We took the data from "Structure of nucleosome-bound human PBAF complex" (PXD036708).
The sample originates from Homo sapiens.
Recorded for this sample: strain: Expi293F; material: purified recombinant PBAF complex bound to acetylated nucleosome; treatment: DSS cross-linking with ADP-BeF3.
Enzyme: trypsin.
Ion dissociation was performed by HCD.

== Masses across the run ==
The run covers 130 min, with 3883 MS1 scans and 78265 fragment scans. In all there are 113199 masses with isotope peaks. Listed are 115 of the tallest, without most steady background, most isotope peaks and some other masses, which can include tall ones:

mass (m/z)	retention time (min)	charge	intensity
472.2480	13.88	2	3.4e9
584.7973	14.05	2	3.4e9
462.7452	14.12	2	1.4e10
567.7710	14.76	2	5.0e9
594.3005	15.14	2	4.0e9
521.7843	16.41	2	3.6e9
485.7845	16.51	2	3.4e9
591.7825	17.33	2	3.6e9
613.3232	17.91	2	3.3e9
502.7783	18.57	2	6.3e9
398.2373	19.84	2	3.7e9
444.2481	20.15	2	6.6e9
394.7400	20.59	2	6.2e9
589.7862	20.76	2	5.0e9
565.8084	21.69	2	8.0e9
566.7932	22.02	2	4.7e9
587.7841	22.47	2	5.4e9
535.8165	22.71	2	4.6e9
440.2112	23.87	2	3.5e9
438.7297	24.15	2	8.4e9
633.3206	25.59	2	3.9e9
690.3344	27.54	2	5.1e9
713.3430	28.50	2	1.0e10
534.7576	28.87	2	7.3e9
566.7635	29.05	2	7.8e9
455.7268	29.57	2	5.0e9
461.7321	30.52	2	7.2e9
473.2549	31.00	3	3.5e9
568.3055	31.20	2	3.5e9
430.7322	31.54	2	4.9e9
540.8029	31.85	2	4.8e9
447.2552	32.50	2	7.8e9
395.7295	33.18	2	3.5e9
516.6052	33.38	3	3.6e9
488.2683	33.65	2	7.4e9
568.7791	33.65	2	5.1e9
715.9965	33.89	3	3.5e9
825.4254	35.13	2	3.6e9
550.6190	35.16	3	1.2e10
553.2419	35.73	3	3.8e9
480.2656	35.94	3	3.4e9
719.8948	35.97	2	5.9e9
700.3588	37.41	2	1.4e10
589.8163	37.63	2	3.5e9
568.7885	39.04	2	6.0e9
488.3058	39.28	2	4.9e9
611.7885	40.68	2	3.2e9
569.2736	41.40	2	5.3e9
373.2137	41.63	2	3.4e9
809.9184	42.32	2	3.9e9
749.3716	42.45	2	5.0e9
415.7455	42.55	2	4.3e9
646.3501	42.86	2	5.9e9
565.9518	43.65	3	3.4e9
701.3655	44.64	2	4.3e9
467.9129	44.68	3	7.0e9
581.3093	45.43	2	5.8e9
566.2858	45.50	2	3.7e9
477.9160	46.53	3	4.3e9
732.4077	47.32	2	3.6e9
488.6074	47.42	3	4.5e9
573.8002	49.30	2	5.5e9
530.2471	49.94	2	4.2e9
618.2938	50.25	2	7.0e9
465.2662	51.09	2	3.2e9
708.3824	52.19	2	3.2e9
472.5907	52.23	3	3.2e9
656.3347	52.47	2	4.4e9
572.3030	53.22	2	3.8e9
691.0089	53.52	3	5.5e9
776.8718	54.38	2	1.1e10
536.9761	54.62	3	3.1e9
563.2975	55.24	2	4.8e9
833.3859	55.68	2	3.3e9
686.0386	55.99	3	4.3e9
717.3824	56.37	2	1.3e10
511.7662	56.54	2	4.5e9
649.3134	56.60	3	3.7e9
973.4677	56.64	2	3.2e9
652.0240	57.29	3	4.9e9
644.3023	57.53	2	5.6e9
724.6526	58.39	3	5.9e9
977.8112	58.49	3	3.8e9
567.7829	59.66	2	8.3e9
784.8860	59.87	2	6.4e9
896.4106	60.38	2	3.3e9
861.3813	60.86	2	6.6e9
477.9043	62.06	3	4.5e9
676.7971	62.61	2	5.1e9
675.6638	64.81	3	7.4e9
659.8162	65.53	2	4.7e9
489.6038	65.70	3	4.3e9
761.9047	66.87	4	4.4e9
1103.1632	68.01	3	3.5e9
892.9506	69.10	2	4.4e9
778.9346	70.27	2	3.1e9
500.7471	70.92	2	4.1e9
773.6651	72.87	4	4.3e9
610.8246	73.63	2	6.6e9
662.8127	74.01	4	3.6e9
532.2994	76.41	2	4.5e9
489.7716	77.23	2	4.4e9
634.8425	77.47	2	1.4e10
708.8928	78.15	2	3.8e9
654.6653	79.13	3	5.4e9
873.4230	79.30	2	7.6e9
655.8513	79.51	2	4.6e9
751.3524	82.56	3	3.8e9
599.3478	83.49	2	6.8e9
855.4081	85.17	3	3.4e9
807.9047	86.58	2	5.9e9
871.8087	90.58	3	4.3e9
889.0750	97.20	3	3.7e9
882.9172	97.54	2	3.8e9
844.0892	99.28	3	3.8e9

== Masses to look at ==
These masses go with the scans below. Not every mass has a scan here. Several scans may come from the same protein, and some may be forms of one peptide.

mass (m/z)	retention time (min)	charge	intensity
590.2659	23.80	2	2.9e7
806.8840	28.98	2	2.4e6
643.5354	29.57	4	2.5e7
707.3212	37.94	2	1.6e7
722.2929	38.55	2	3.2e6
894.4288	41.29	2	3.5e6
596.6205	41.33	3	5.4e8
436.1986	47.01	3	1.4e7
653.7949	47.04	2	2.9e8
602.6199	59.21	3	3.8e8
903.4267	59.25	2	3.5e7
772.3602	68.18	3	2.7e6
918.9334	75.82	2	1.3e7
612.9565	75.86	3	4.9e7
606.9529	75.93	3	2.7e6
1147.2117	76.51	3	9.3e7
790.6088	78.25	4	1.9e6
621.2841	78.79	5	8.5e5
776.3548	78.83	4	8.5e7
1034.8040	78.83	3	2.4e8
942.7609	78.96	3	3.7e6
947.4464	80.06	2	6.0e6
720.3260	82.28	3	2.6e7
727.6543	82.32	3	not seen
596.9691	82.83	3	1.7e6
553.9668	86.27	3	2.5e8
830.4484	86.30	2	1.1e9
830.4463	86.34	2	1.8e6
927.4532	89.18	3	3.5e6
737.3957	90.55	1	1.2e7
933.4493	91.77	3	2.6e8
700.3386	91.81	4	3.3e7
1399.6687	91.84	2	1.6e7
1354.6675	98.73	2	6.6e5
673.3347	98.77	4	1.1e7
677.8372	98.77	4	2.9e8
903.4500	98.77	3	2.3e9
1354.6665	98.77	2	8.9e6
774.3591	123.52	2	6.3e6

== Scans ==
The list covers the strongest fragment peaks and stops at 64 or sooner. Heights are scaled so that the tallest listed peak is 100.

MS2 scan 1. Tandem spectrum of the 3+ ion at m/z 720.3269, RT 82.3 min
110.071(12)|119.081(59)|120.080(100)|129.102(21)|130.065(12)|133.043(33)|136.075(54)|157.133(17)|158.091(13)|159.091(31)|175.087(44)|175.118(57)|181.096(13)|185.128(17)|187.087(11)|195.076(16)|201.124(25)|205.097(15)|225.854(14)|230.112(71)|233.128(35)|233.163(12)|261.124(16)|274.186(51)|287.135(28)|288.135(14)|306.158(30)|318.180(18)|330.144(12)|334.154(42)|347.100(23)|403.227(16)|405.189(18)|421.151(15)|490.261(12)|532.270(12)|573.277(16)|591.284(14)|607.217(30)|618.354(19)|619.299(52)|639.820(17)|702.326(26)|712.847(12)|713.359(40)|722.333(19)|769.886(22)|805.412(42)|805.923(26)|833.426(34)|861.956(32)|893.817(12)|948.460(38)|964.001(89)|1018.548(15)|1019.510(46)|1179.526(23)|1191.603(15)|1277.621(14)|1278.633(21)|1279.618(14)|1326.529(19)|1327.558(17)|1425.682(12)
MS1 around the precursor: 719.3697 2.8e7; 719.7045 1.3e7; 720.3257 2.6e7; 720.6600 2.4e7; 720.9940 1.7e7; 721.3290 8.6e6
Peak assignments: 120.080 = imm F, 133.043 = imm C(cam), 136.075 = imm Y, 158.091 = y1-NH3, 159.091 = imm W, 175.118 = y1, 233.128 = PY-CO internal, 261.124 = PY internal, 274.186 = y2, 306.158 = a2, 334.154 = b2, 347.100 = C[+57.0215]AD internal, 403.227 = y3, 405.189 = b3, 421.151 = PYC[+57.0215] internal, 532.270 = y4, 573.277 = b5-H2O, 591.284 = b5, 607.217 = PYC[+57.0215]AD internal, 619.299 = y5, 702.326 = b6-H2O, 833.426 = y7, 948.460 = y8, 1179.526 = y10, 1326.529 = b11
Match: FWASVEPYC[+57.0215]ADITSEEVR
ID confidence: confident, 99%
Likely interfering peptide: TQGFLALFSGDTGEIKSEVR, 3+, precursor 719.04. Ions: 230.112 = b2, 287.135 = b3, 490.261 = y4, 618.354 = y5, 1018.548 = y9, 1277.621 = y12

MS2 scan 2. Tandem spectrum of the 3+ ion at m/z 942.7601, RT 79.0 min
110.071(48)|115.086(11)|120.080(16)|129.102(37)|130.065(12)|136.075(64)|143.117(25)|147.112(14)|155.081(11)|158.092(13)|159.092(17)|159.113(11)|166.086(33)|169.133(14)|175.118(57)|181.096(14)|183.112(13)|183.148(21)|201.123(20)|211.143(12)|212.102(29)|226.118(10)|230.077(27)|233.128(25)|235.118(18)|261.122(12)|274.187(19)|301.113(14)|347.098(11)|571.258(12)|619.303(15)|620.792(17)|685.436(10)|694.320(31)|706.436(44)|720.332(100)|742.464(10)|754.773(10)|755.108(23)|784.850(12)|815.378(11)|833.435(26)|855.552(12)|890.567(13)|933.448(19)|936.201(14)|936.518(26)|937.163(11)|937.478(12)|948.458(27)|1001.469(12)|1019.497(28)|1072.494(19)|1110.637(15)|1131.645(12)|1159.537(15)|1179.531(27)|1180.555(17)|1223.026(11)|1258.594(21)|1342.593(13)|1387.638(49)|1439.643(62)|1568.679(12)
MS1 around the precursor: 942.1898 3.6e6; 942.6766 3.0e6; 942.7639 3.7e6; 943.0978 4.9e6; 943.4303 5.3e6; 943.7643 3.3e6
Compared with scan 1, the neutral mass is about 667.30 Da heavier. Shared peaks include scan 1's y1, y2, y5, y7, y8 and y10. Shifted by that mass: that scan's b3 to 1072.494 (b9 here), b5 to 1258.594 (b11 here).
Peak assignments: 120.080 = imm F, 136.075 = imm Y, 158.092 = y1-NH3, 159.092 = imm W, 175.118 = y1, 212.102 = PN internal, 230.077 = b2, 233.128 = PY-CO internal, 261.122 = PY internal, 274.187 = y2, 301.113 = b3, 347.098 = C[+57.0215]AD internal, 571.258 = b10-H2O^2, 619.303 = y5, 620.792 = b11-H2O^2, 694.320 = b12^2, 720.332 = y12^2, 784.850 = y13^2, 815.378 = b7, 833.435 = y7, 948.458 = y8, 1019.497 = y9, 1072.494 = b9, 1159.537 = b10, 1179.531 = y10, 1258.594 = b11, 1342.593 = y11, 1387.638 = b12, 1439.643 = y12, 1568.679 = y13
Match: NDAPNRFWASVEPYC[+57.0215]ADITSEEVR
ID confidence: confident, 99%

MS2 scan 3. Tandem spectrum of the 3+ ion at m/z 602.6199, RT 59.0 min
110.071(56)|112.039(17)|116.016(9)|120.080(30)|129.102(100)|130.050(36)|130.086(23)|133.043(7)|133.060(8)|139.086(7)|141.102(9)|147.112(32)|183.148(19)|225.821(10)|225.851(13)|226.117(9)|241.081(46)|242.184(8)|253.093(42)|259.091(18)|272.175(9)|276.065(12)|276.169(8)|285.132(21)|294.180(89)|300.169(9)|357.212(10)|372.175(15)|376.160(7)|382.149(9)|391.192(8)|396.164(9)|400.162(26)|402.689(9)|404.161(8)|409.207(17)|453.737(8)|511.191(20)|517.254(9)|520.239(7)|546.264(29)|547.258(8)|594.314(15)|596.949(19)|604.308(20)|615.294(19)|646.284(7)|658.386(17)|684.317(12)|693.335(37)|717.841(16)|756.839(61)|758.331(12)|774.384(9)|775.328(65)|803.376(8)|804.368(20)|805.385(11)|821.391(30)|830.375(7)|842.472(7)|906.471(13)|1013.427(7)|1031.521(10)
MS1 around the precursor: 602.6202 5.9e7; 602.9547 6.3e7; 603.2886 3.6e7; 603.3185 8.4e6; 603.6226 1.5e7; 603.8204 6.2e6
Peak assignments: 110.071 = imm H, 120.080 = imm F, 129.102 = y1-H2O, 130.050 = b1, 130.086 = y1-NH3, 133.043 = imm C(cam), 147.112 = y1, 241.081 = b2-H2O, 242.184 = LK internal, 253.093 = HD internal, 259.091 = b2, 276.065 = DC[+57.0215] internal, 276.169 = y2-H2O, 285.132 = FH internal, 294.180 = y2, 357.212 = LKD internal, 372.175 = b3, 391.192 = y3-H2O, 400.162 = FHD internal, 402.689 = y6-NH3^2, 404.161 = KDC[+57.0215] internal, 409.207 = y3, 546.264 = y4, 596.949 = parent-NH3^3, 615.294 = b5, 693.335 = y5, 717.841 = y11^2, 756.839 = b12^2, 774.384 = y12^2, 775.328 = b6, 803.376 = y6-H2O, 804.368 = y6-NH3, 821.391 = y6, 830.375 = b13^2, 1031.521 = y8
Match: [+42.0106]-SELKDC[+57.0215]PLQFHDFK
ID confidence: confident, 99%

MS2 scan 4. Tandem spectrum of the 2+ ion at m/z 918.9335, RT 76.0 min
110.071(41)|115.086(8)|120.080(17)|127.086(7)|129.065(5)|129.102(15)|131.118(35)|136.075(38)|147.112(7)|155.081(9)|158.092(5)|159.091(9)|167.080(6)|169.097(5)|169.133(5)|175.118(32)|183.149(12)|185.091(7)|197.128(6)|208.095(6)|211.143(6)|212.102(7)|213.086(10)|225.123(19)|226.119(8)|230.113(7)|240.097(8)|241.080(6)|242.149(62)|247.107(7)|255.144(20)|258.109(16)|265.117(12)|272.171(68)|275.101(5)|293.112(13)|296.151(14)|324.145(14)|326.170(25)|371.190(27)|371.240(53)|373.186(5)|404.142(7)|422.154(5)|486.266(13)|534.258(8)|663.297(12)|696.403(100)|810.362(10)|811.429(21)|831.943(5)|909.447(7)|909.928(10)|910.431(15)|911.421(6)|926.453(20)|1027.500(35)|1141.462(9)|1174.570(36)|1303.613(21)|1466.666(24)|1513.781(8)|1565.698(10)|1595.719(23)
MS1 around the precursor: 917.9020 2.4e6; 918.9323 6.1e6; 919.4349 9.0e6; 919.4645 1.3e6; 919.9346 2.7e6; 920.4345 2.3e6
Peak assignments: 120.080 = imm F, 136.075 = imm Y, 158.092 = y1-NH3, 169.133 = VP-CO internal, 175.118 = y1, 183.149 = PI-CO internal, 185.091 = DP-CO internal, 197.128 = VP internal, 211.143 = PI internal, 213.086 = DP internal, 225.123 = b2-NH3, 230.113 = QE-CO internal, 240.097 = QE-H2O internal, 242.149 = b2, 255.144 = y2-NH3, 258.109 = QE internal, 265.117 = EY-CO internal, 272.171 = y2, 275.101 = EY-H2O internal, 293.112 = EY internal, 326.170 = DPI internal, 371.190 = b3, 371.240 = y3, 404.142 = EYE-H2O internal, 422.154 = EYE internal, 486.266 = y4, 534.258 = b4, 663.297 = b5, 696.403 = y6, 810.362 = b6, 811.429 = y7, 909.928 = parent-H2O^2, 910.431 = parent-H2O^2 13C, 911.421 = b7, 926.453 = y8, 1027.500 = y9, 1141.462 = b9, 1174.570 = y10, 1303.613 = y11, 1466.666 = y12, 1565.698 = b13, 1595.719 = y13
Match: IQEYEFTDDPIDVPR
ID confidence: confident, 99%

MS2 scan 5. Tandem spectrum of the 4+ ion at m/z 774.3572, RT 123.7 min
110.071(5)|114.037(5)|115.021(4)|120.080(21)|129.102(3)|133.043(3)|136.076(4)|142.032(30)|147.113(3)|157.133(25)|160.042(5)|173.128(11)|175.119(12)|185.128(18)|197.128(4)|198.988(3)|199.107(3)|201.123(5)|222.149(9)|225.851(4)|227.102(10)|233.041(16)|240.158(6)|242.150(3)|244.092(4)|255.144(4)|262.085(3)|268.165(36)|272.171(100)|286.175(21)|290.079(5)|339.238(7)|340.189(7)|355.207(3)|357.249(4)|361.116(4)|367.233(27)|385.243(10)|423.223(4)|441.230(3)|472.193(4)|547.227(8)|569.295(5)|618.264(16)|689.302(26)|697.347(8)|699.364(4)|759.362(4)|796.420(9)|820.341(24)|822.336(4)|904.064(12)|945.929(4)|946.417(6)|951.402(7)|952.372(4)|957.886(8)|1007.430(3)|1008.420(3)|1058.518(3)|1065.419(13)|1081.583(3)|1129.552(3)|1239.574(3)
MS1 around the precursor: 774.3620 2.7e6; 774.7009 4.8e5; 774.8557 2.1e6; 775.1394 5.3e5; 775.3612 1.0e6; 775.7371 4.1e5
Peak assignments: 110.071 = imm H, 120.080 = imm F, 133.043 = imm C(cam), 157.133 = a2, 175.119 = y1, 185.128 = b2, 268.165 = b3-H2O, 286.175 = b3, 357.249 = a4, 367.233 = b4-H2O, 385.243 = b4, 441.230 = PELT internal, 569.295 = PELTQ internal, 697.347 = PELTQQ internal, 904.064 = y23^3, 957.886 = y16^2, 1007.430 = y17^2, 1081.583 = b10
Match: ALTVPELTQQVFDAKNMMAAC[+57.0215]DPRHGR and a calcium ion in place of two protons (+37.947 Da), position not fixed by the fragments
ID confidence: tentative, 40%
Alternatives: none of these (tentative, 60%)

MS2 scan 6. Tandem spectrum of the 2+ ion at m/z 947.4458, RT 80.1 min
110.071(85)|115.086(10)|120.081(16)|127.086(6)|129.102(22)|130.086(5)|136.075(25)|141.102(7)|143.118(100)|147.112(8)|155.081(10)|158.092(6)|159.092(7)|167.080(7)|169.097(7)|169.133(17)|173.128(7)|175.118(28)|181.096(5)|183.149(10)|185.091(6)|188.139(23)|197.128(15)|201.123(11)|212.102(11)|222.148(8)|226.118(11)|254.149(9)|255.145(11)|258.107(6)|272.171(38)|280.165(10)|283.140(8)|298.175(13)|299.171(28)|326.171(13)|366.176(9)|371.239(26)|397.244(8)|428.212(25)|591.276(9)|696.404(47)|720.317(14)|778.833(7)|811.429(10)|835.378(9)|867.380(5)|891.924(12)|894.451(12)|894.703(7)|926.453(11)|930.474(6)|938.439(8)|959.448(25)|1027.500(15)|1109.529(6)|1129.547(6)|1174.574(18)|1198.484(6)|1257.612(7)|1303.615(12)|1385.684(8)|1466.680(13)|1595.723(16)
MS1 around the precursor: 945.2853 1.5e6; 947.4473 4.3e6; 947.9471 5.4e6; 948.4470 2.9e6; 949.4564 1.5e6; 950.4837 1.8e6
Relative to scan 4, this peptide measures about 57.02 Da heavier. Recurring here: scan 4's y6, y7, y8, y9, y10, y11, y12 and y13. Shifted by that mass: scan 4's b2 to 299.171, b3 to 428.212, b4 to 591.276, b5 to 720.317, b6 to 867.380.
Peak assignments: 120.081 = imm F, 136.075 = imm Y, 143.118 = a1, 158.092 = y1-NH3, 169.133 = VP-CO internal, 175.118 = y1, 197.128 = VP internal, 255.145 = y2-NH3, 258.107 = QE internal, 272.171 = y2, 299.171 = b2, 326.171 = DPI internal, 371.239 = y3, 428.212 = b3, 591.276 = b4, 696.404 = y6, 720.317 = b5, 811.429 = y7, 867.380 = b6, 926.453 = y8, 938.439 = parent-H2O^2, 1027.500 = y9, 1174.574 = y10, 1198.484 = b9, 1303.615 = y11, 1466.680 = y12, 1595.723 = y13
Match: [+57.0215]-IQEYEFTDDPIDVPR
ID confidence: leaning, 75%
Alternatives: none of these (doubtful, 25%)

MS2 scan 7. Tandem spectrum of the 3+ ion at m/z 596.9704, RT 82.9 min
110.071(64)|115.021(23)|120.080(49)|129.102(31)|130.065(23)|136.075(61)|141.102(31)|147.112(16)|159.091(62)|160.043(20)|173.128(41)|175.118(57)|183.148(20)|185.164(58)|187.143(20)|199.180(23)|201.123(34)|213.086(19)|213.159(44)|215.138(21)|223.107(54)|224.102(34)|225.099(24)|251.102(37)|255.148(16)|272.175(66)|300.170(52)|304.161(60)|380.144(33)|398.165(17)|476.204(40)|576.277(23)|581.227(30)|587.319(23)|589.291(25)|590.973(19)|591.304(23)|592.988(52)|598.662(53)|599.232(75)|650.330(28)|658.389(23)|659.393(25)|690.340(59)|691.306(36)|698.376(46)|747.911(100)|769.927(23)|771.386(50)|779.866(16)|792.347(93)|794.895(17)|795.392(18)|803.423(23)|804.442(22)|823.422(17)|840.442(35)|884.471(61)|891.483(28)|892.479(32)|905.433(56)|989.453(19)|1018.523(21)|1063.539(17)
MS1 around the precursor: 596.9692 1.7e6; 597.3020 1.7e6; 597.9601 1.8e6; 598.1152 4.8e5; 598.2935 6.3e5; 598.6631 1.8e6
Peak assignments: 129.102 = y1-H2O, 147.112 = y1, 159.091 = imm W, 185.164 = a2, 213.159 = b2, 576.277 = y4, 691.306 = y5, 771.386 = b7, 779.866 = y13-H2O^2, 792.347 = y6, 884.471 = b8, 905.433 = y7, 1018.523 = y8
Match: VLEAETQILTDWQDK
ID confidence: confident, 99%

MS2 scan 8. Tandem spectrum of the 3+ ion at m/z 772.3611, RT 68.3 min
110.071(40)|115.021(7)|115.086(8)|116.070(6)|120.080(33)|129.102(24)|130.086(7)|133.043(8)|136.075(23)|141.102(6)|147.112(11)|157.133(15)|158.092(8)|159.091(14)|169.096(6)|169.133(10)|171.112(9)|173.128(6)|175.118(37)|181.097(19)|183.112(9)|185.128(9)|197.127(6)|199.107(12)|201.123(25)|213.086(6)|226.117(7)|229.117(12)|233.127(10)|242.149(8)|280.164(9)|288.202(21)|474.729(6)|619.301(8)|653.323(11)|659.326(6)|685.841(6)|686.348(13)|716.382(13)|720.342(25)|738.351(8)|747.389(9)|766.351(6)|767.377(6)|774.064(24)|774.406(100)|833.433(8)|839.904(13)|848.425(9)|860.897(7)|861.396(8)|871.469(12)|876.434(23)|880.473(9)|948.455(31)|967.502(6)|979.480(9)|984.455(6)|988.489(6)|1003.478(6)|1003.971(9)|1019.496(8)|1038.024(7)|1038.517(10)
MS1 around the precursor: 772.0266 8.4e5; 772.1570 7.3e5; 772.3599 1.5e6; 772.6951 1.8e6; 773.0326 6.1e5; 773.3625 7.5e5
Against scan 1, this peptide measures about 156.10 Da heavier. The peaks in common include scan 1's y1, y5, y7 and y8. Moved by the same mass: scan 1's b5 to 747.389 (b6 here).
Peak assignments: 120.080 = imm F, 133.043 = imm C(cam), 136.075 = imm Y, 158.092 = y1-NH3, 159.091 = imm W, 175.118 = y1, 474.729 = y8^2, 619.301 = y5, 720.342 = y6, 747.389 = b6, 766.351 = parent-H2O^3, 833.433 = y7, 876.434 = b7, 948.455 = y8, 1019.496 = y9
Match: RFWASVEPYC[+57.0215]ADITSEEVR
ID confidence: fairly confident, 90%

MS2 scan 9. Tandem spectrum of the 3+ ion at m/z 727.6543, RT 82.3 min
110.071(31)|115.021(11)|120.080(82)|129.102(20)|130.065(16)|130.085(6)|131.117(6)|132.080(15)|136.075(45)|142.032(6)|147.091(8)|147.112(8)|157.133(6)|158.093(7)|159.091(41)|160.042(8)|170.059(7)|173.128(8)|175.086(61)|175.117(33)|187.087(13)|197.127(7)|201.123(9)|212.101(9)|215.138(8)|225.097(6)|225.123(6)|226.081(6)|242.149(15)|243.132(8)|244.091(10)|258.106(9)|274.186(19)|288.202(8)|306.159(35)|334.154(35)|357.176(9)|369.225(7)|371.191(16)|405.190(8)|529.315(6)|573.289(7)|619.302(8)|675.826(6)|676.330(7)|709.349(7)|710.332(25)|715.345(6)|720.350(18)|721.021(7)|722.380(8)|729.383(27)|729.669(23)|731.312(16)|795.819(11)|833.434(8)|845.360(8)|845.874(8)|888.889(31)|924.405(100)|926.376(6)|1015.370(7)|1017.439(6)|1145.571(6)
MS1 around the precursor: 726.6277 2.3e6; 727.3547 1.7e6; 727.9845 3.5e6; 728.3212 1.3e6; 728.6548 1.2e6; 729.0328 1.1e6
Compared with scan 1, this peptide measures about 21.98 Da heavier. The peaks in common include scan 1's b2, b3, y1, y2, y5 and y7.
Peak assignments: 120.080 = imm F, 136.075 = imm Y, 158.093 = y1-NH3, 159.091 = imm W, 175.117 = y1, 197.127 = IT-H2O internal, 215.138 = IT internal, 274.186 = y2, 306.159 = a2, 334.154 = b2, 405.190 = b3, 619.302 = y5, 720.350 = y6, 833.434 = y7, 888.889 = y15^2, 924.405 = y16^2, 1017.439 = y17^2
Match: FWASVEPYC[+57.0215]ADITSEEVR with a sodium ion in place of a proton (+21.982 Da) (unlocalised)
ID confidence: fairly confident, 90%

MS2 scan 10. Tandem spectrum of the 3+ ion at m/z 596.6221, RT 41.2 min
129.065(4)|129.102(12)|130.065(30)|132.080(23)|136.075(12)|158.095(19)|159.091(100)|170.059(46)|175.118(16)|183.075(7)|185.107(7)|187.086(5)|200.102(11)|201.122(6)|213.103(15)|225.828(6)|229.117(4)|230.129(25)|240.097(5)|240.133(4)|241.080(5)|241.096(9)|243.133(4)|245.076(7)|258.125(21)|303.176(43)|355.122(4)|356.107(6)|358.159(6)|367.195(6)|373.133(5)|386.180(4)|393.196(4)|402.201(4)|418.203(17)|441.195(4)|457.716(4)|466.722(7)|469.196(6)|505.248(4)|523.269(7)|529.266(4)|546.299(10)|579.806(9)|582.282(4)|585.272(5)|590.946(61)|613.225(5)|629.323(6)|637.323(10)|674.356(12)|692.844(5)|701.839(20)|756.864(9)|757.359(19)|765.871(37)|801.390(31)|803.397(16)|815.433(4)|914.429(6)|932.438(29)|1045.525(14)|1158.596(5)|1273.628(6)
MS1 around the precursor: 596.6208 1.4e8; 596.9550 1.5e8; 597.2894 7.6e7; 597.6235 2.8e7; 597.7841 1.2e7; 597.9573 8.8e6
Peak assignments: 129.065 = GA internal, 159.091 = imm W, 175.118 = y1, 200.102 = AQ internal, 201.122 = DL-CO internal, 229.117 = DL internal, 230.129 = a2, 243.133 = LE internal, 245.076 = ED internal, 258.125 = b2, 303.176 = y3, 355.122 = QED-H2O internal, 358.159 = EDL internal, 373.133 = QED internal, 386.180 = b3, 393.196 = y7-H2O^2, 402.201 = y7^2, 418.203 = y4, 457.716 = y8-H2O^2, 466.722 = y8^2, 523.269 = y9^2, 529.266 = y5-NH3, 546.299 = y5, 579.806 = y10^2, 590.946 = parent-NH3^3, 613.225 = b5-NH3, 637.323 = y11^2, 674.356 = y6, 692.844 = y12-H2O^2, 701.839 = y12^2, 756.864 = y13-H2O^2, 757.359 = y13-NH3^2, 765.871 = y13^2, 801.390 = y14^2, 803.397 = y7, 914.429 = y8-H2O, 932.438 = y8, 1045.525 = y9, 1158.596 = y10, 1273.628 = y11
Match: WAQEDLLEEQKDGAR
ID confidence: confident, 99%

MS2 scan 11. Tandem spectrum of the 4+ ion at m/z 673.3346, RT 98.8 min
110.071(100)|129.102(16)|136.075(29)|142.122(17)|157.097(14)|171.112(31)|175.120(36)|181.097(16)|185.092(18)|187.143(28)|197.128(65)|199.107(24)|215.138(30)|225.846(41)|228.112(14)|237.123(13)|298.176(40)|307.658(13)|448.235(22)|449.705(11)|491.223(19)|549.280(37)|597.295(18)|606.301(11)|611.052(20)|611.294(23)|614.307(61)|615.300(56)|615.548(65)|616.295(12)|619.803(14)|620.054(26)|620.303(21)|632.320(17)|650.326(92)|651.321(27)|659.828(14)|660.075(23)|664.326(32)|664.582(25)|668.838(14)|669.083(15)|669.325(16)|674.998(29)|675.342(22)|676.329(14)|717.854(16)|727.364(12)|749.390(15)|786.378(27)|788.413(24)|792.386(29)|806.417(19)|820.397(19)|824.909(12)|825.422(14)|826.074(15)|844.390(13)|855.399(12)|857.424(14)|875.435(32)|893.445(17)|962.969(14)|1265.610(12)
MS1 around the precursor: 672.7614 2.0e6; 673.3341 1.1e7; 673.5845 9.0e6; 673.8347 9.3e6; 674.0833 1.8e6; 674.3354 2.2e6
Peak assignments: 110.071 = imm H, 129.102 = GV-CO internal, 136.075 = imm Y, 157.097 = GV internal, 171.112 = TP-CO internal, 175.120 = y1, 181.097 = TP-H2O internal, 187.143 = a2, 197.128 = b2-H2O, 199.107 = TP internal, 215.138 = b2, 298.176 = b3-H2O, 448.235 = y3, 549.280 = y4, 619.803 = y23^4, 620.054 = y23^4 13C, 620.303 = y23^4 13C2, 632.320 = y5-H2O, 650.326 = y5, 668.838 = parent-H2O^4, 669.083 = parent-NH3^4, 749.390 = y6, 788.413 = y7-H2O, 792.386 = y22^3, 806.417 = y7, 824.909 = b16-H2O^2, 825.422 = b16-NH3^2, 826.074 = y23^3, 875.435 = y8-H2O, 893.445 = y8, 962.969 = b19-NH3^2, 1265.610 = y12
Match: LTTPTYGDLNHLVSAT[-18.0106]MSGVTTC[+57.0215]LR
ID confidence: doubtful, 10%
Alternatives: LTTPTYGDLNHLVS[-18.0106]ATMSGVTTC[+57.0215]LR (doubtful, 10%); LTTPTYGDLNHLVSATMS[-18.0106]GVTTC[+57.0215]LR (doubtful, 5%); none of these (leaning, 75%)

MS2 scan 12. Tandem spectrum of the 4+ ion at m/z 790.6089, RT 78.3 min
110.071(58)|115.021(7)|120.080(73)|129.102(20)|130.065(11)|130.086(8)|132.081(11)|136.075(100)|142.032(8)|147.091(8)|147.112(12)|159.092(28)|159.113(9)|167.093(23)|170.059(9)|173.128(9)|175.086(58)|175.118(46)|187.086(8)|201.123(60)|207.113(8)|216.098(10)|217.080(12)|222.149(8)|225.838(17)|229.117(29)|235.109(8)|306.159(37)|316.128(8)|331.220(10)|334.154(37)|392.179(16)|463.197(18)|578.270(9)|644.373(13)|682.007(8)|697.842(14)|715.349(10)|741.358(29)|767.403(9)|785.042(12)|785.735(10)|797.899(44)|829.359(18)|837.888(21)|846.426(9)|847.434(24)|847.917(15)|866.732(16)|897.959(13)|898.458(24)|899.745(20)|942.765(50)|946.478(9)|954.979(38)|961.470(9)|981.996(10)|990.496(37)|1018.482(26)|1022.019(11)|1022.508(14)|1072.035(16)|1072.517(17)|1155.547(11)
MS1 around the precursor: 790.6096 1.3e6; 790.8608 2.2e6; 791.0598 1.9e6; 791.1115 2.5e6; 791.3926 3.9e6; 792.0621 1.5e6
Peak assignments: 110.071 = imm H, 120.080 = imm F, 136.075 = imm Y, 159.092 = imm W, 173.128 = IS-CO internal, 175.118 = y1, 201.123 = IS internal, 229.117 = EV internal, 306.159 = a2, 316.128 = WE internal, 334.154 = b2, 463.197 = b3, 578.270 = y10^2, 644.373 = y5, 837.888 = y15^2, 846.426 = y7, 866.732 = y23^3, 899.745 = y24^3, 942.765 = y25^3, 961.470 = y8, 1018.482 = y9, 1155.547 = y10
Match: FWEVISDEH[+57.0215]GIDPTGTYHGDSDLQLDR
ID confidence: doubtful, 20%
Alternatives: FWEVISDE[+57.0215]HGIDPTGTYHGDSDLQLDR (doubtful, 5%); none of these (leaning, 75%)

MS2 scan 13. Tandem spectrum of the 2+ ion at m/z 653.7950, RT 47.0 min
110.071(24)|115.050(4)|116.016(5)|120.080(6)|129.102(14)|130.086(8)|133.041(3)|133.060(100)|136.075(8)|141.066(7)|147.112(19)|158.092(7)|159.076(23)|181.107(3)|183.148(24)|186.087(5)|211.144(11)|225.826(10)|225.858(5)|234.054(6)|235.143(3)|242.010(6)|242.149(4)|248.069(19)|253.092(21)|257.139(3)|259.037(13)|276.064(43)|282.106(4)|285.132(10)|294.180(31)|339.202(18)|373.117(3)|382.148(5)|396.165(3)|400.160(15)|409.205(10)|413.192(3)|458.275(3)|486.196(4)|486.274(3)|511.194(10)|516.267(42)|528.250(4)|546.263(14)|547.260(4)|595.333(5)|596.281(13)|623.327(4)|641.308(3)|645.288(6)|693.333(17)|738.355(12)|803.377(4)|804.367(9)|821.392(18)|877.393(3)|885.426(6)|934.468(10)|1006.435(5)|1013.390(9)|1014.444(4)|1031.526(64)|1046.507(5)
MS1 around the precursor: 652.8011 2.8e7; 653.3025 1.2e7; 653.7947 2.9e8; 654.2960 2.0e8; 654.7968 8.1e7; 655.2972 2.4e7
Compared with scan 3, the neutral mass is about 499.26 Da lighter. Recurring here: that scan's y1, y2, y3, y4, y5, y6 and y8. Moved by the same mass: that scan's b6 to 276.064 (b2 here).
Peak assignments: 110.071 = imm H, 120.080 = imm F, 129.102 = y1-H2O, 130.086 = y1-NH3, 133.041 = imm C(cam), 147.112 = y1, 183.148 = PL-CO internal, 211.144 = PL internal, 242.149 = LQ internal, 248.069 = a2, 253.092 = HD internal, 257.139 = FH-CO internal, 276.064 = b2, 285.132 = FH internal, 294.180 = y2, 339.202 = PLQ internal, 373.117 = b3, 400.160 = FHD internal, 409.205 = y3, 413.192 = QFH internal, 486.196 = b4, 516.267 = y8^2, 528.250 = y4-H2O, 546.263 = y4, 596.281 = y9^2, 623.327 = PLQFH internal, 645.288 = parent-NH3^2, 693.333 = y5, 738.355 = PLQFHD internal, 803.377 = y6-H2O, 804.367 = y6-NH3, 821.392 = y6, 934.468 = y7, 1031.526 = y8
Match: DC[+57.0215]PLQFHDFK
ID confidence: confident, 99%

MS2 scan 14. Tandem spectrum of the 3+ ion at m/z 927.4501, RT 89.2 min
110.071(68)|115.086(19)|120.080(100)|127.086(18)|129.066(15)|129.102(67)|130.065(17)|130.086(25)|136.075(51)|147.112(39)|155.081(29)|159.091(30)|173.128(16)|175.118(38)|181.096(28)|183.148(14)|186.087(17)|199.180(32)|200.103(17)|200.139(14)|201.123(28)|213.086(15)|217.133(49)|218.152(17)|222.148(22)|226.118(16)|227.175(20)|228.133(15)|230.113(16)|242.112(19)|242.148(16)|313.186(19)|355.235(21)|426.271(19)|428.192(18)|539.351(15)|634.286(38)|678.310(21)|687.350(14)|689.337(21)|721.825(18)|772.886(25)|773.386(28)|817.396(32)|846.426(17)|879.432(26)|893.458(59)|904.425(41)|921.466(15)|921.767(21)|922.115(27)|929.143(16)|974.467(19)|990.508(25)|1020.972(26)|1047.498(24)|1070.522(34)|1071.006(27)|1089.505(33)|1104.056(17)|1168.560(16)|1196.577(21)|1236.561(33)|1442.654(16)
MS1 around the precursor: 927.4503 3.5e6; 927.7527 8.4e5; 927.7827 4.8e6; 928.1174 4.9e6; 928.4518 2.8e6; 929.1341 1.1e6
Peak assignments: 120.080 = imm F, 129.102 = y1-H2O, 130.086 = y1-NH3, 147.112 = y1, 159.091 = imm W, 186.087 = GAG internal, 200.139 = y2-H2O, 201.123 = y2-NH3, 218.152 = y2, 242.112 = b3, 428.192 = b5-H2O, 687.350 = b7, 689.337 = y6, 772.886 = b14^2, 773.386 = b14^2 13C, 817.396 = y8, 846.426 = b15^2, 879.432 = y24^3, 904.425 = y9, 921.767 = parent-NH3^3, 990.508 = b9, 1047.498 = y19^2, 1070.522 = b10-NH3, 1089.505 = y11, 1104.056 = y20^2, 1196.577 = y22^2, 1236.561 = y12
Match: SGPFGQIFRPD[-18.0106]NFVFGQSGAGNNWAK
ID confidence: doubtful, 35%
Alternatives: none of these (leaning, 65%)

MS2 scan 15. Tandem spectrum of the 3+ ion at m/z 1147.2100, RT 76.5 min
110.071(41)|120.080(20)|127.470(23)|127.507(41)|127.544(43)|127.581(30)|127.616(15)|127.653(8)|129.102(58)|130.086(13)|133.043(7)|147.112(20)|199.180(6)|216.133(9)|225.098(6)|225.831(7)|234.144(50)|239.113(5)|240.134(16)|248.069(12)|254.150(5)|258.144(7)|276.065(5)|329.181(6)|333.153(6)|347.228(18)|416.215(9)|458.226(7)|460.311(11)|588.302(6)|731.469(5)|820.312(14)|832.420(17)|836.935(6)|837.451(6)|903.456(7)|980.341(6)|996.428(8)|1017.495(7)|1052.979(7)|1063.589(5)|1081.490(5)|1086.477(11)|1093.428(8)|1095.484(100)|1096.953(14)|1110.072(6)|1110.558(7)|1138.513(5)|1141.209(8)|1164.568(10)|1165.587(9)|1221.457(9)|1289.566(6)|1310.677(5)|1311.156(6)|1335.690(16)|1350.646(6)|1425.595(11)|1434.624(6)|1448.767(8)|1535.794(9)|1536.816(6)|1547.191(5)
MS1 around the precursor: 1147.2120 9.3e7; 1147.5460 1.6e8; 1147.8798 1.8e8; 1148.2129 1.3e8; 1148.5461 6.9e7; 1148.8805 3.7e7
Peak assignments: 110.071 = imm H, 120.080 = imm F, 129.102 = y1-H2O, 130.086 = y1-NH3, 133.043 = imm C(cam), 147.112 = y1, 216.133 = y2-H2O, 225.098 = HS internal, 234.144 = y2, 239.113 = TH internal, 240.134 = b2-H2O, 248.069 = SC[+57.0215] internal, 258.144 = b2, 276.065 = C[+57.0215]D internal, 329.181 = b3, 333.153 = QGF internal, 347.228 = y3, 458.226 = b4, 460.311 = y4, 731.469 = y7, 820.312 = b7, 836.935 = y18^2, 980.341 = b8, 996.428 = b17^2, 1052.979 = b18^2, 1063.589 = y11, 1081.490 = b19^2, 1093.428 = b9, 1110.072 = y23^2, 1138.513 = b21^2, 1141.209 = parent-H2O^3, 1165.587 = y24-NH3^2, 1289.566 = b25^2, 1310.677 = y26^2, 1335.690 = y15, 1448.767 = y16, 1535.794 = y17, 1547.191 = b30^2
Match: KEAESC[+57.0215]DC[+57.0215]LQGFQLTHSLGGGTGSGMGTLLISK
ID confidence: leaning, 80%
Alternatives: KEAESC[+57.0215]DC[+57.0215]LQGFQLTHSLGGGTGSGMGTLLLSK (doubtful, 15%)

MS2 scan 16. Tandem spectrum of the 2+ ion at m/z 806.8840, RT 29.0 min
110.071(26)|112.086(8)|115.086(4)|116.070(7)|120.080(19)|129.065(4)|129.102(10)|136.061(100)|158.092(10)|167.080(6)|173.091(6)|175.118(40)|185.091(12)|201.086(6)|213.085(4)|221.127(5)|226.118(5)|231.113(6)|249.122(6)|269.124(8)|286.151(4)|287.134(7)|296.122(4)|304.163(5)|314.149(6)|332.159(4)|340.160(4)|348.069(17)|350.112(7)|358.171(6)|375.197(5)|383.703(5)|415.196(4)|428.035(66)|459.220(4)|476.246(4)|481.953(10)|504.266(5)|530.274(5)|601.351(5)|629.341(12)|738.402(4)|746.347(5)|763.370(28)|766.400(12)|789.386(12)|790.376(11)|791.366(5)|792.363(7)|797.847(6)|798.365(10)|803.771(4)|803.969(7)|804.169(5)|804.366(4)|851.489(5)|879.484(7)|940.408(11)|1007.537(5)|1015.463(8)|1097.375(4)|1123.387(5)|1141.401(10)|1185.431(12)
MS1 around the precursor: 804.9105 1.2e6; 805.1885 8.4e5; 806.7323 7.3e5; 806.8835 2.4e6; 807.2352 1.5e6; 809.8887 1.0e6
Peak assignments: 110.071 = imm H, 112.086 = imm R-NH3, 350.112 = y3, 530.274 = b4, 601.351 = a5, 629.341 = b5, 738.402 = a6, 766.400 = b6, 798.365 = parent-NH3^2, 851.489 = a7, 879.484 = b7, 1007.537 = b8
Match: MREIVHIQAGQC[+57.0215]GN
ID confidence: tentative, 45%
Alternatives: MREIVHLQAGQC[+57.0215]GN (tentative, 45%)

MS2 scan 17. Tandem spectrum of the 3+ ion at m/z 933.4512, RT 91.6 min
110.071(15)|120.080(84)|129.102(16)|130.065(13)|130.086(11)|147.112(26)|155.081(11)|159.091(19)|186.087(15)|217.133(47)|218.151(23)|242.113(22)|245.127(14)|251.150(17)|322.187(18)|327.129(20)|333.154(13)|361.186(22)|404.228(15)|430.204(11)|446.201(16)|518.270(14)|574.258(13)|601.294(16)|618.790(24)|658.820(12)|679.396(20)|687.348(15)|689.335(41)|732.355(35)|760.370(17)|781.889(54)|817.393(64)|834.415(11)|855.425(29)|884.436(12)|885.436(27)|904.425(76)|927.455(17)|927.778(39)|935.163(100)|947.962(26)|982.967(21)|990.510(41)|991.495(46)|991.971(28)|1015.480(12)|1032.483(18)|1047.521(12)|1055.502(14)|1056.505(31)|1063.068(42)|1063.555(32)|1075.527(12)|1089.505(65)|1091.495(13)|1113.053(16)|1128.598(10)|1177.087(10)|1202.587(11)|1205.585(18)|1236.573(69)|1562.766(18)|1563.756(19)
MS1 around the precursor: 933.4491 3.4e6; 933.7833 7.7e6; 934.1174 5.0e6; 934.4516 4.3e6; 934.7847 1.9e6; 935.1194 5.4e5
Peak assignments: 120.080 = imm F, 129.102 = y1-H2O, 130.086 = y1-NH3, 147.112 = y1, 155.081 = GP internal, 159.091 = imm W, 186.087 = GQ internal, 217.133 = PF-CO internal, 218.151 = y2, 242.113 = b3, 245.127 = PF internal, 327.129 = PDN internal, 333.154 = FGQ internal, 361.186 = NFV internal, 404.228 = y3, 446.201 = b5, 518.270 = y4, 574.258 = b6, 618.790 = y12^2, 658.820 = b12^2, 687.348 = b7, 689.335 = y6, 732.355 = b13^2, 760.370 = y7, 781.889 = b14^2, 817.393 = y8, 834.415 = b8, 855.425 = b15^2, 885.436 = y24^3, 904.425 = y9, 927.455 = parent-H2O^3, 927.778 = parent-NH3^3, 947.962 = b17^2, 982.967 = y18^2, 990.510 = b9, 1032.483 = y10, 1055.502 = b20^2, 1056.505 = y19^2, 1089.505 = y11, 1113.053 = y20^2, 1177.087 = y21^2, 1202.587 = b11, 1205.585 = y22^2, 1236.573 = y12, 1562.766 = b14
Match: SGPFGQIFRPDNFVFGQSGAGNNWAK
ID confidence: confident, 99%

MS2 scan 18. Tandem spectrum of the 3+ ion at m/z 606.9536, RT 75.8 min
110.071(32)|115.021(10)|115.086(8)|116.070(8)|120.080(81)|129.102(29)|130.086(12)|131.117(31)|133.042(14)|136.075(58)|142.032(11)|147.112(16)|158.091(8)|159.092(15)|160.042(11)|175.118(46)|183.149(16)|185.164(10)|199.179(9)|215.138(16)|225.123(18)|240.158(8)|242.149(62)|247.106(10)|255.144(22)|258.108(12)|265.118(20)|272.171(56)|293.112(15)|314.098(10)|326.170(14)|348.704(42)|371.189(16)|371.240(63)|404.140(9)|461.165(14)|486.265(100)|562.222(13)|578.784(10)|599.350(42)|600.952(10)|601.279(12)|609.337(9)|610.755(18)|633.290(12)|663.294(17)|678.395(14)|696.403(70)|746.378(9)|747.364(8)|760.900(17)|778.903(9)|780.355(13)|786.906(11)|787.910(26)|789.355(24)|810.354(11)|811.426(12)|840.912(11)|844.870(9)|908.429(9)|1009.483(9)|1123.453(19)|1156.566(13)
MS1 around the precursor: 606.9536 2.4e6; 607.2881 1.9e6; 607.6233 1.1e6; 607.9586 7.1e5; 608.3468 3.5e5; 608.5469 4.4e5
Compared with scan 4, the neutral mass is about 18.01 Da lighter. The peaks in common include that scan's b5, b6, y1, y2, y3, y4, y6 and y7. Shifted by that mass: that scan's b9 to 1123.453, y9 to 1009.483, y10 to 1156.566.
Peak assignments: 120.080 = imm F, 136.075 = imm Y, 158.091 = y1-NH3, 175.118 = y1, 225.123 = b2-NH3, 242.149 = b2, 255.144 = y2-NH3, 258.108 = QE internal, 265.118 = EY-CO internal, 272.171 = y2, 293.112 = EY internal, 314.098 = TD[-18.0106]D internal, 326.170 = DPI internal, 348.704 = y6^2, 371.189 = b3, 371.240 = y3, 461.165 = FTD[-18.0106]D internal, 486.265 = y4, 578.784 = y10^2, 599.350 = y5, 600.952 = parent-H2O^3, 601.279 = parent-NH3^3, 663.294 = b5, 678.395 = y6-H2O, 696.403 = y6, 780.355 = y13-H2O^2, 789.355 = y13^2, 810.354 = b6, 811.426 = y7, 844.870 = y14-NH3^2, 1009.483 = y9, 1123.453 = b9, 1156.566 = y10
Match: IQEYEFTD[-18.0106]DPIDVPR
ID confidence: leaning, 65%
Alternatives: IQEYEFT[-18.0106]DDPIDVPR (doubtful, 20%); none of these (doubtful, 15%)

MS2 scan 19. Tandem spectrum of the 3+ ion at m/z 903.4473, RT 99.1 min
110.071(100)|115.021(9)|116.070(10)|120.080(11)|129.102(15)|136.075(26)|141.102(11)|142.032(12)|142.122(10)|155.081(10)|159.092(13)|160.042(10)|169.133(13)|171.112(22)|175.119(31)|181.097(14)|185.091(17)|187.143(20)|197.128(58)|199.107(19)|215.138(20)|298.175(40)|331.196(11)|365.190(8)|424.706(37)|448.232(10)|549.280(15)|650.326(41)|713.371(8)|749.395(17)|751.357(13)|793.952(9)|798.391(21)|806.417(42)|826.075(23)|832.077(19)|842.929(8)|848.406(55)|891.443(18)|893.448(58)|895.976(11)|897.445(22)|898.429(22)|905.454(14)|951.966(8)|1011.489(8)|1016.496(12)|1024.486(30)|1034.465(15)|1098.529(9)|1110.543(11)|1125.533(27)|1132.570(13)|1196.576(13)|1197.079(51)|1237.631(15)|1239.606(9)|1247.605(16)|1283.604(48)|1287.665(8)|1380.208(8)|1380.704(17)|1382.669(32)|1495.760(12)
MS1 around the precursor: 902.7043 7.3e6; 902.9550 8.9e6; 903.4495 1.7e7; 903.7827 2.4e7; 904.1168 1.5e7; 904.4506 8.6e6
Peak assignments: 110.071 = imm H, 136.075 = imm Y, 171.112 = TP-CO internal, 175.119 = y1, 181.097 = TP-H2O internal, 187.143 = a2, 197.128 = b2-H2O, 199.107 = TP internal, 215.138 = b2, 298.175 = b3-H2O, 365.190 = LNH internal, 448.232 = y3, 549.280 = y4, 650.326 = y5, 713.371 = b13^2, 749.395 = y6, 798.391 = y22^3, 806.417 = y7, 832.077 = y23^3, 842.929 = b16^2, 893.448 = y8, 897.445 = parent-H2O^3, 951.966 = b18^2, 1016.496 = y19^2, 1024.486 = y9, 1125.533 = y10, 1196.576 = y11, 1197.079 = y22^2, 1247.605 = y23^2, 1283.604 = y12, 1382.669 = y13, 1495.760 = y14
Match: LTTPTYGDLNHLVSATMSGVTTC[+57.0215]LR
ID confidence: confident, 99%

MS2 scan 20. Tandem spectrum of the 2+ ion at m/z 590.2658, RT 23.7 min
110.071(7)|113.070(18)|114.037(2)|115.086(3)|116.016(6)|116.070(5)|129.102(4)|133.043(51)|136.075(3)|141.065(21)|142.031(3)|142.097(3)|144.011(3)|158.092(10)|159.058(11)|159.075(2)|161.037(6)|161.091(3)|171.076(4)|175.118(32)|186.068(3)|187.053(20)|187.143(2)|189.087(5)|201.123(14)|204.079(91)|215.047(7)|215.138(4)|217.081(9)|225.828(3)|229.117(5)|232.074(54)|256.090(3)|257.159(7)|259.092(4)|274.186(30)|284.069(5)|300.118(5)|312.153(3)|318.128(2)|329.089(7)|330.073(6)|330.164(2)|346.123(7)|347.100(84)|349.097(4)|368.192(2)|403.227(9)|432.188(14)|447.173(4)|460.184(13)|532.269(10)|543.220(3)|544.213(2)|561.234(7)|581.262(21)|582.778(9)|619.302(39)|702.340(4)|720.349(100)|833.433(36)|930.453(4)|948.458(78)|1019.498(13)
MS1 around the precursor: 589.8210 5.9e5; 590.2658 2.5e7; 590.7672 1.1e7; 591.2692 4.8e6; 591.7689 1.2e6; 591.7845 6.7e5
Compared with scan 1, this peptide measures about 979.44 Da lighter. Recurring here: that scan's y1, y2, y3, y4, y5, y7 and y8.
Peak assignments: 133.043 = a1, 158.092 = y1-NH3, 161.091 = TS-CO internal, 171.076 = TS-H2O internal, 175.118 = y1, 187.143 = IT-CO internal, 189.087 = TS internal, 201.123 = DI-CO internal, 204.079 = a2, 215.138 = IT internal, 217.081 = SE internal, 229.117 = DI internal, 232.074 = b2, 257.159 = y2-NH3, 259.092 = EE internal, 274.186 = y2, 300.118 = TSE-H2O internal, 312.153 = DIT-H2O internal, 318.128 = TSE internal, 329.089 = b3-H2O, 330.164 = DIT internal, 346.123 = SEE internal, 347.100 = b3, 403.227 = y3, 432.188 = a4, 447.173 = TSEE internal, 460.184 = b4, 532.269 = y4, 543.220 = b5-H2O, 561.234 = b5, 581.262 = parent-H2O^2, 619.302 = y5, 702.340 = y6-H2O, 720.349 = y6, 833.433 = y7, 930.453 = y8-H2O, 948.458 = y8, 1019.498 = y9
Match: C[+57.0215]ADITSEEVR
ID confidence: confident, 99%

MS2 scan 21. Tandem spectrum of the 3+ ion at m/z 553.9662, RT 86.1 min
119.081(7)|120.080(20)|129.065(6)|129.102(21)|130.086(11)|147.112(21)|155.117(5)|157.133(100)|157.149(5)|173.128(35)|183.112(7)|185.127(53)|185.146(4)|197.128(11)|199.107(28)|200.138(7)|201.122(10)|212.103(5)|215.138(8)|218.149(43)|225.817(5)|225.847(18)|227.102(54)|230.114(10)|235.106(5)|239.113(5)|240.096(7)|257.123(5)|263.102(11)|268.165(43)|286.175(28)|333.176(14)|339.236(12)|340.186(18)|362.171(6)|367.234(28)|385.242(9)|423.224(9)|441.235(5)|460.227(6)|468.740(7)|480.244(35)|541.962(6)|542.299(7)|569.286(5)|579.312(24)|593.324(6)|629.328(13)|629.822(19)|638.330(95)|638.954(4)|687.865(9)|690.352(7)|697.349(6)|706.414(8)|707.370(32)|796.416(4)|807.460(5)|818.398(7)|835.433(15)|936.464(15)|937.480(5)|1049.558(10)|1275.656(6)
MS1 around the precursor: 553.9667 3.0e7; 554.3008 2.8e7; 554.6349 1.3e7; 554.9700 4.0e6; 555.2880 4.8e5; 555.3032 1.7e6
Peak assignments: 120.080 = imm F, 129.102 = y1-H2O, 130.086 = y1-NH3, 147.112 = y1, 157.133 = a2, 185.127 = b2, 197.128 = VP internal, 199.107 = PE-CO internal, 200.138 = y2-H2O, 201.122 = y2-NH3, 212.103 = TQ-H2O internal, 215.138 = LT internal, 218.149 = y2, 227.102 = PE internal, 230.114 = TQ internal, 235.106 = FD-CO internal, 257.123 = QQ internal, 263.102 = FD internal, 268.165 = b3-H2O, 286.175 = b3, 333.176 = y3, 340.186 = PEL internal, 362.171 = VFD internal, 367.234 = b4-H2O, 385.242 = b4, 441.235 = PELT internal, 460.227 = y8-NH3^2, 468.740 = y8^2, 480.244 = y4, 579.312 = y5, 593.324 = b6-H2O, 629.328 = y11-H2O^2, 629.822 = y11-NH3^2, 638.330 = y11^2, 687.865 = y12^2, 697.349 = PELTQQ internal, 706.414 = b7-H2O, 707.370 = y6, 807.460 = b8-H2O, 818.398 = y7-NH3, 835.433 = y7, 1049.558 = y9, 1275.656 = y11
Match: ALTVPELTQQVFDAK
ID confidence: confident, 99%

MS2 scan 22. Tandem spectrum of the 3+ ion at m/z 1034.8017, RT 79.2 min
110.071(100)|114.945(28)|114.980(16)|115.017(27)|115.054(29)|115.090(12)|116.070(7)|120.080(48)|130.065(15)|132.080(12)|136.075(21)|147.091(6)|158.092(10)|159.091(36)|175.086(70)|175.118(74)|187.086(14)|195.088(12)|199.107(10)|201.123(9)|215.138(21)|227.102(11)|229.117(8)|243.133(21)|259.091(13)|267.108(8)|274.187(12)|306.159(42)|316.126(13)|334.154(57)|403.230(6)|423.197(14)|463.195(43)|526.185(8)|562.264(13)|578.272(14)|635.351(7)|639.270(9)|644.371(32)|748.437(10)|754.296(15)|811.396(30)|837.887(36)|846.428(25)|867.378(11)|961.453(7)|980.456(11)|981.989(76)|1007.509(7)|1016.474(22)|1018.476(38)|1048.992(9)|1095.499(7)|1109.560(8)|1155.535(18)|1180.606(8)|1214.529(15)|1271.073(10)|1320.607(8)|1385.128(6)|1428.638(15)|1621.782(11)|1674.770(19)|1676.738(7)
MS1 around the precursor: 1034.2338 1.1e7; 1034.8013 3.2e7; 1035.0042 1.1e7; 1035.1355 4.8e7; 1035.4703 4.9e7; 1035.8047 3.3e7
Peak assignments: 110.071 = imm H, 120.080 = imm F, 136.075 = imm Y, 158.092 = y1-NH3, 159.091 = imm W, 175.118 = y1, 195.088 = HG internal, 199.107 = PT internal, 201.123 = IS internal, 229.117 = EV internal, 267.108 = EH internal, 306.159 = a2, 316.126 = WE internal, 334.154 = b2, 403.230 = y3, 423.197 = HGID internal, 463.195 = b3, 562.264 = b4, 578.272 = y10^2, 644.371 = y5, 837.887 = y15^2, 846.428 = y7, 961.453 = y8, 980.456 = y18^2, 1018.476 = y9, 1155.535 = y10, 1214.529 = y22^2, 1271.073 = y23^2, 1320.607 = y24^2, 1385.128 = y25^2, 1428.638 = b12, 1674.770 = y15
Match: FWEVISDEHGIDPTGTYHGDSDLQLDR
ID confidence: confident, 99%

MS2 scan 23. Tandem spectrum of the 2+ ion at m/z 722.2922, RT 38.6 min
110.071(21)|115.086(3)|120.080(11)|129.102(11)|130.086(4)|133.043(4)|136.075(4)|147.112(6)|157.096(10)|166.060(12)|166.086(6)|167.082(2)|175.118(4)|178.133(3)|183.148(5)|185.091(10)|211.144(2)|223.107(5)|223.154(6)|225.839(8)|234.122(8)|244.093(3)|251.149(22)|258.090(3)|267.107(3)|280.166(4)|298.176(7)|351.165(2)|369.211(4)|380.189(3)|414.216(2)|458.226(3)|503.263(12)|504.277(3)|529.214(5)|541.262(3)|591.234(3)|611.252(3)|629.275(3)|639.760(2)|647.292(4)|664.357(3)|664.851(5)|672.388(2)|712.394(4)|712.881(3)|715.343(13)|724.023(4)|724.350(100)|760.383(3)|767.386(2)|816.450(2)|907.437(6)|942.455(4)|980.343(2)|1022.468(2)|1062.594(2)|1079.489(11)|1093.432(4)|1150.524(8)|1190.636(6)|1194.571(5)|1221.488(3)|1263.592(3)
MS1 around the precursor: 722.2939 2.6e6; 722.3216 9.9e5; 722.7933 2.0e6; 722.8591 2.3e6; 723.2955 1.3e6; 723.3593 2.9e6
Peak assignments: 120.080 = imm F, 133.043 = imm C(cam), 166.086 = y1, 223.107 = y2, 351.165 = y3, 458.226 = b4, 611.252 = b10^2, 639.760 = b11^2, 980.343 = b8, 1093.432 = b9, 1221.488 = b10
Match: KEAESC[+57.0215]DC[+57.0215]LQGF
ID confidence: leaning, 75%
Alternatives: none of these (doubtful, 25%)

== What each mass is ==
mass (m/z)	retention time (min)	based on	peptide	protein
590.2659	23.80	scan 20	C[+57.0215]ADITSEEVR	TADA3
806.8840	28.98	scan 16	MREIVHIQAGQC[+57.0215]GN (I or L uncertain)	TUBB (or a close relative)
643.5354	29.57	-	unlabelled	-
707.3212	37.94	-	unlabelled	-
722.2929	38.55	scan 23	KEAESC[+57.0215]DC[+57.0215]LQGF (uncertain)	TUBB (or a close relative), if the peptide is right
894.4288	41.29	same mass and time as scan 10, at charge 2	WAQEDLLEEQKDGAR	TADA3
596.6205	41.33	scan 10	WAQEDLLEEQKDGAR	TADA3
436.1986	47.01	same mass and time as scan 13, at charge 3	DC[+57.0215]PLQFHDFK	TADA3
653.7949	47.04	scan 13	DC[+57.0215]PLQFHDFK	TADA3
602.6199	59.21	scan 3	[+42.0106]-SELKDC[+57.0215]PLQFHDFK	TADA3
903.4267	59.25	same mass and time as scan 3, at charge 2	[+42.0106]-SELKDC[+57.0215]PLQFHDFK	TADA3
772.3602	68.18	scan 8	RFWASVEPYC[+57.0215]ADITSEEVR	TADA3
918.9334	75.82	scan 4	IQEYEFTDDPIDVPR	TADA3
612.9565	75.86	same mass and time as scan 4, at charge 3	IQEYEFTDDPIDVPR	TADA3
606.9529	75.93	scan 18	IQEYEFTD[-18.0106]DPIDVPR (site uncertain)	TADA3
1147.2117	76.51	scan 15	KEAESC[+57.0215]DC[+57.0215]LQGFQLTHSLGGGTGSGMGTLLISK (I or L uncertain)	TUBB (or a close relative)
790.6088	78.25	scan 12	FWEVISDEH[+57.0215]GIDPTGTYHGDSDLQLDR (only a guess)	TUBB, if the peptide is right
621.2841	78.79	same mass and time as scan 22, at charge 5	FWEVISDEHGIDPTGTYHGDSDLQLDR	TUBB
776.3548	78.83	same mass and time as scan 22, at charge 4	FWEVISDEHGIDPTGTYHGDSDLQLDR	TUBB
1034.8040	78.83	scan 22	FWEVISDEHGIDPTGTYHGDSDLQLDR	TUBB
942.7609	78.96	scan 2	NDAPNRFWASVEPYC[+57.0215]ADITSEEVR	TADA3
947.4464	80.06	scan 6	[+57.0215]-IQEYEFTDDPIDVPR (uncertain)	TADA3, if the peptide is right
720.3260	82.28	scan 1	FWASVEPYC[+57.0215]ADITSEEVR	TADA3
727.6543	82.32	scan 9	FWASVEPYC[+57.0215]ADITSEEVR plus a sodium ion in place of a proton (+21.982 Da), site not determined	TADA3
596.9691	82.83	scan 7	VLEAETQILTDWQDK	TADA3
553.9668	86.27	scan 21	ALTVPELTQQVFDAK	TUBB
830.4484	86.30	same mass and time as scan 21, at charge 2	ALTVPELTQQVFDAK	TUBB
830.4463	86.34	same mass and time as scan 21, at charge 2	ALTVPELTQQVFDAK	TUBB
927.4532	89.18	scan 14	SGPFGQIFRPD[-18.0106]NFVFGQSGAGNNWAK (only a guess)	TUBB (or a close relative), if the peptide is right
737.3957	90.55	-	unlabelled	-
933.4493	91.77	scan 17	SGPFGQIFRPDNFVFGQSGAGNNWAK	TUBB (or a close relative)
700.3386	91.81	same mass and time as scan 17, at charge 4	SGPFGQIFRPDNFVFGQSGAGNNWAK	TUBB (or a close relative)
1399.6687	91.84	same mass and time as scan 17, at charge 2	SGPFGQIFRPDNFVFGQSGAGNNWAK	TUBB (or a close relative)
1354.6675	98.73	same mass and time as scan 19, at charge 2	LTTPTYGDLNHLVSATMSGVTTC[+57.0215]LR	TUBB (or a close relative)
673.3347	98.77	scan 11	LTTPTYGDLNHLVSAT[-18.0106]MSGVTTC[+57.0215]LR (only a guess)	TUBB (or a close relative), if the peptide is right
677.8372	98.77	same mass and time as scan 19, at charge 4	LTTPTYGDLNHLVSATMSGVTTC[+57.0215]LR	TUBB (or a close relative)
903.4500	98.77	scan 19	LTTPTYGDLNHLVSATMSGVTTC[+57.0215]LR	TUBB (or a close relative)
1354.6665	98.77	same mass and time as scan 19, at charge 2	LTTPTYGDLNHLVSATMSGVTTC[+57.0215]LR	TUBB (or a close relative)
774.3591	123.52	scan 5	ALTVPELTQQVFDAKNMMAAC[+57.0215]DPRHGR, carrying a calcium ion in place of two protons (+37.947 Da) at an undetermined site (only a guess)	TUBB, if the peptide is right

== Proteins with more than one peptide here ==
- Scans 1, 2, 3, 4, 7, 8, 9, 10, 13, 18 and 20: 9 peptides of Transcriptional adapter 3 (TADA3, O75528). These scans cover residues 2-15, 63-77, 130-144, 148-171 and 200-214 of its 432 residues. Scan 6 may belong here too.
- Scans 15, 16, 17, 19, 21 and 22: 6 peptides of Tubulin beta chain (TUBB, P07437). These scans cover residues 1-14, 20-46, 78-103, 122-154, 217-241 and 283-297 of its 444 residues. 4 of the peptides could also come from a close relative. Scans 5, 11, 12, 14 and 23 may belong here too.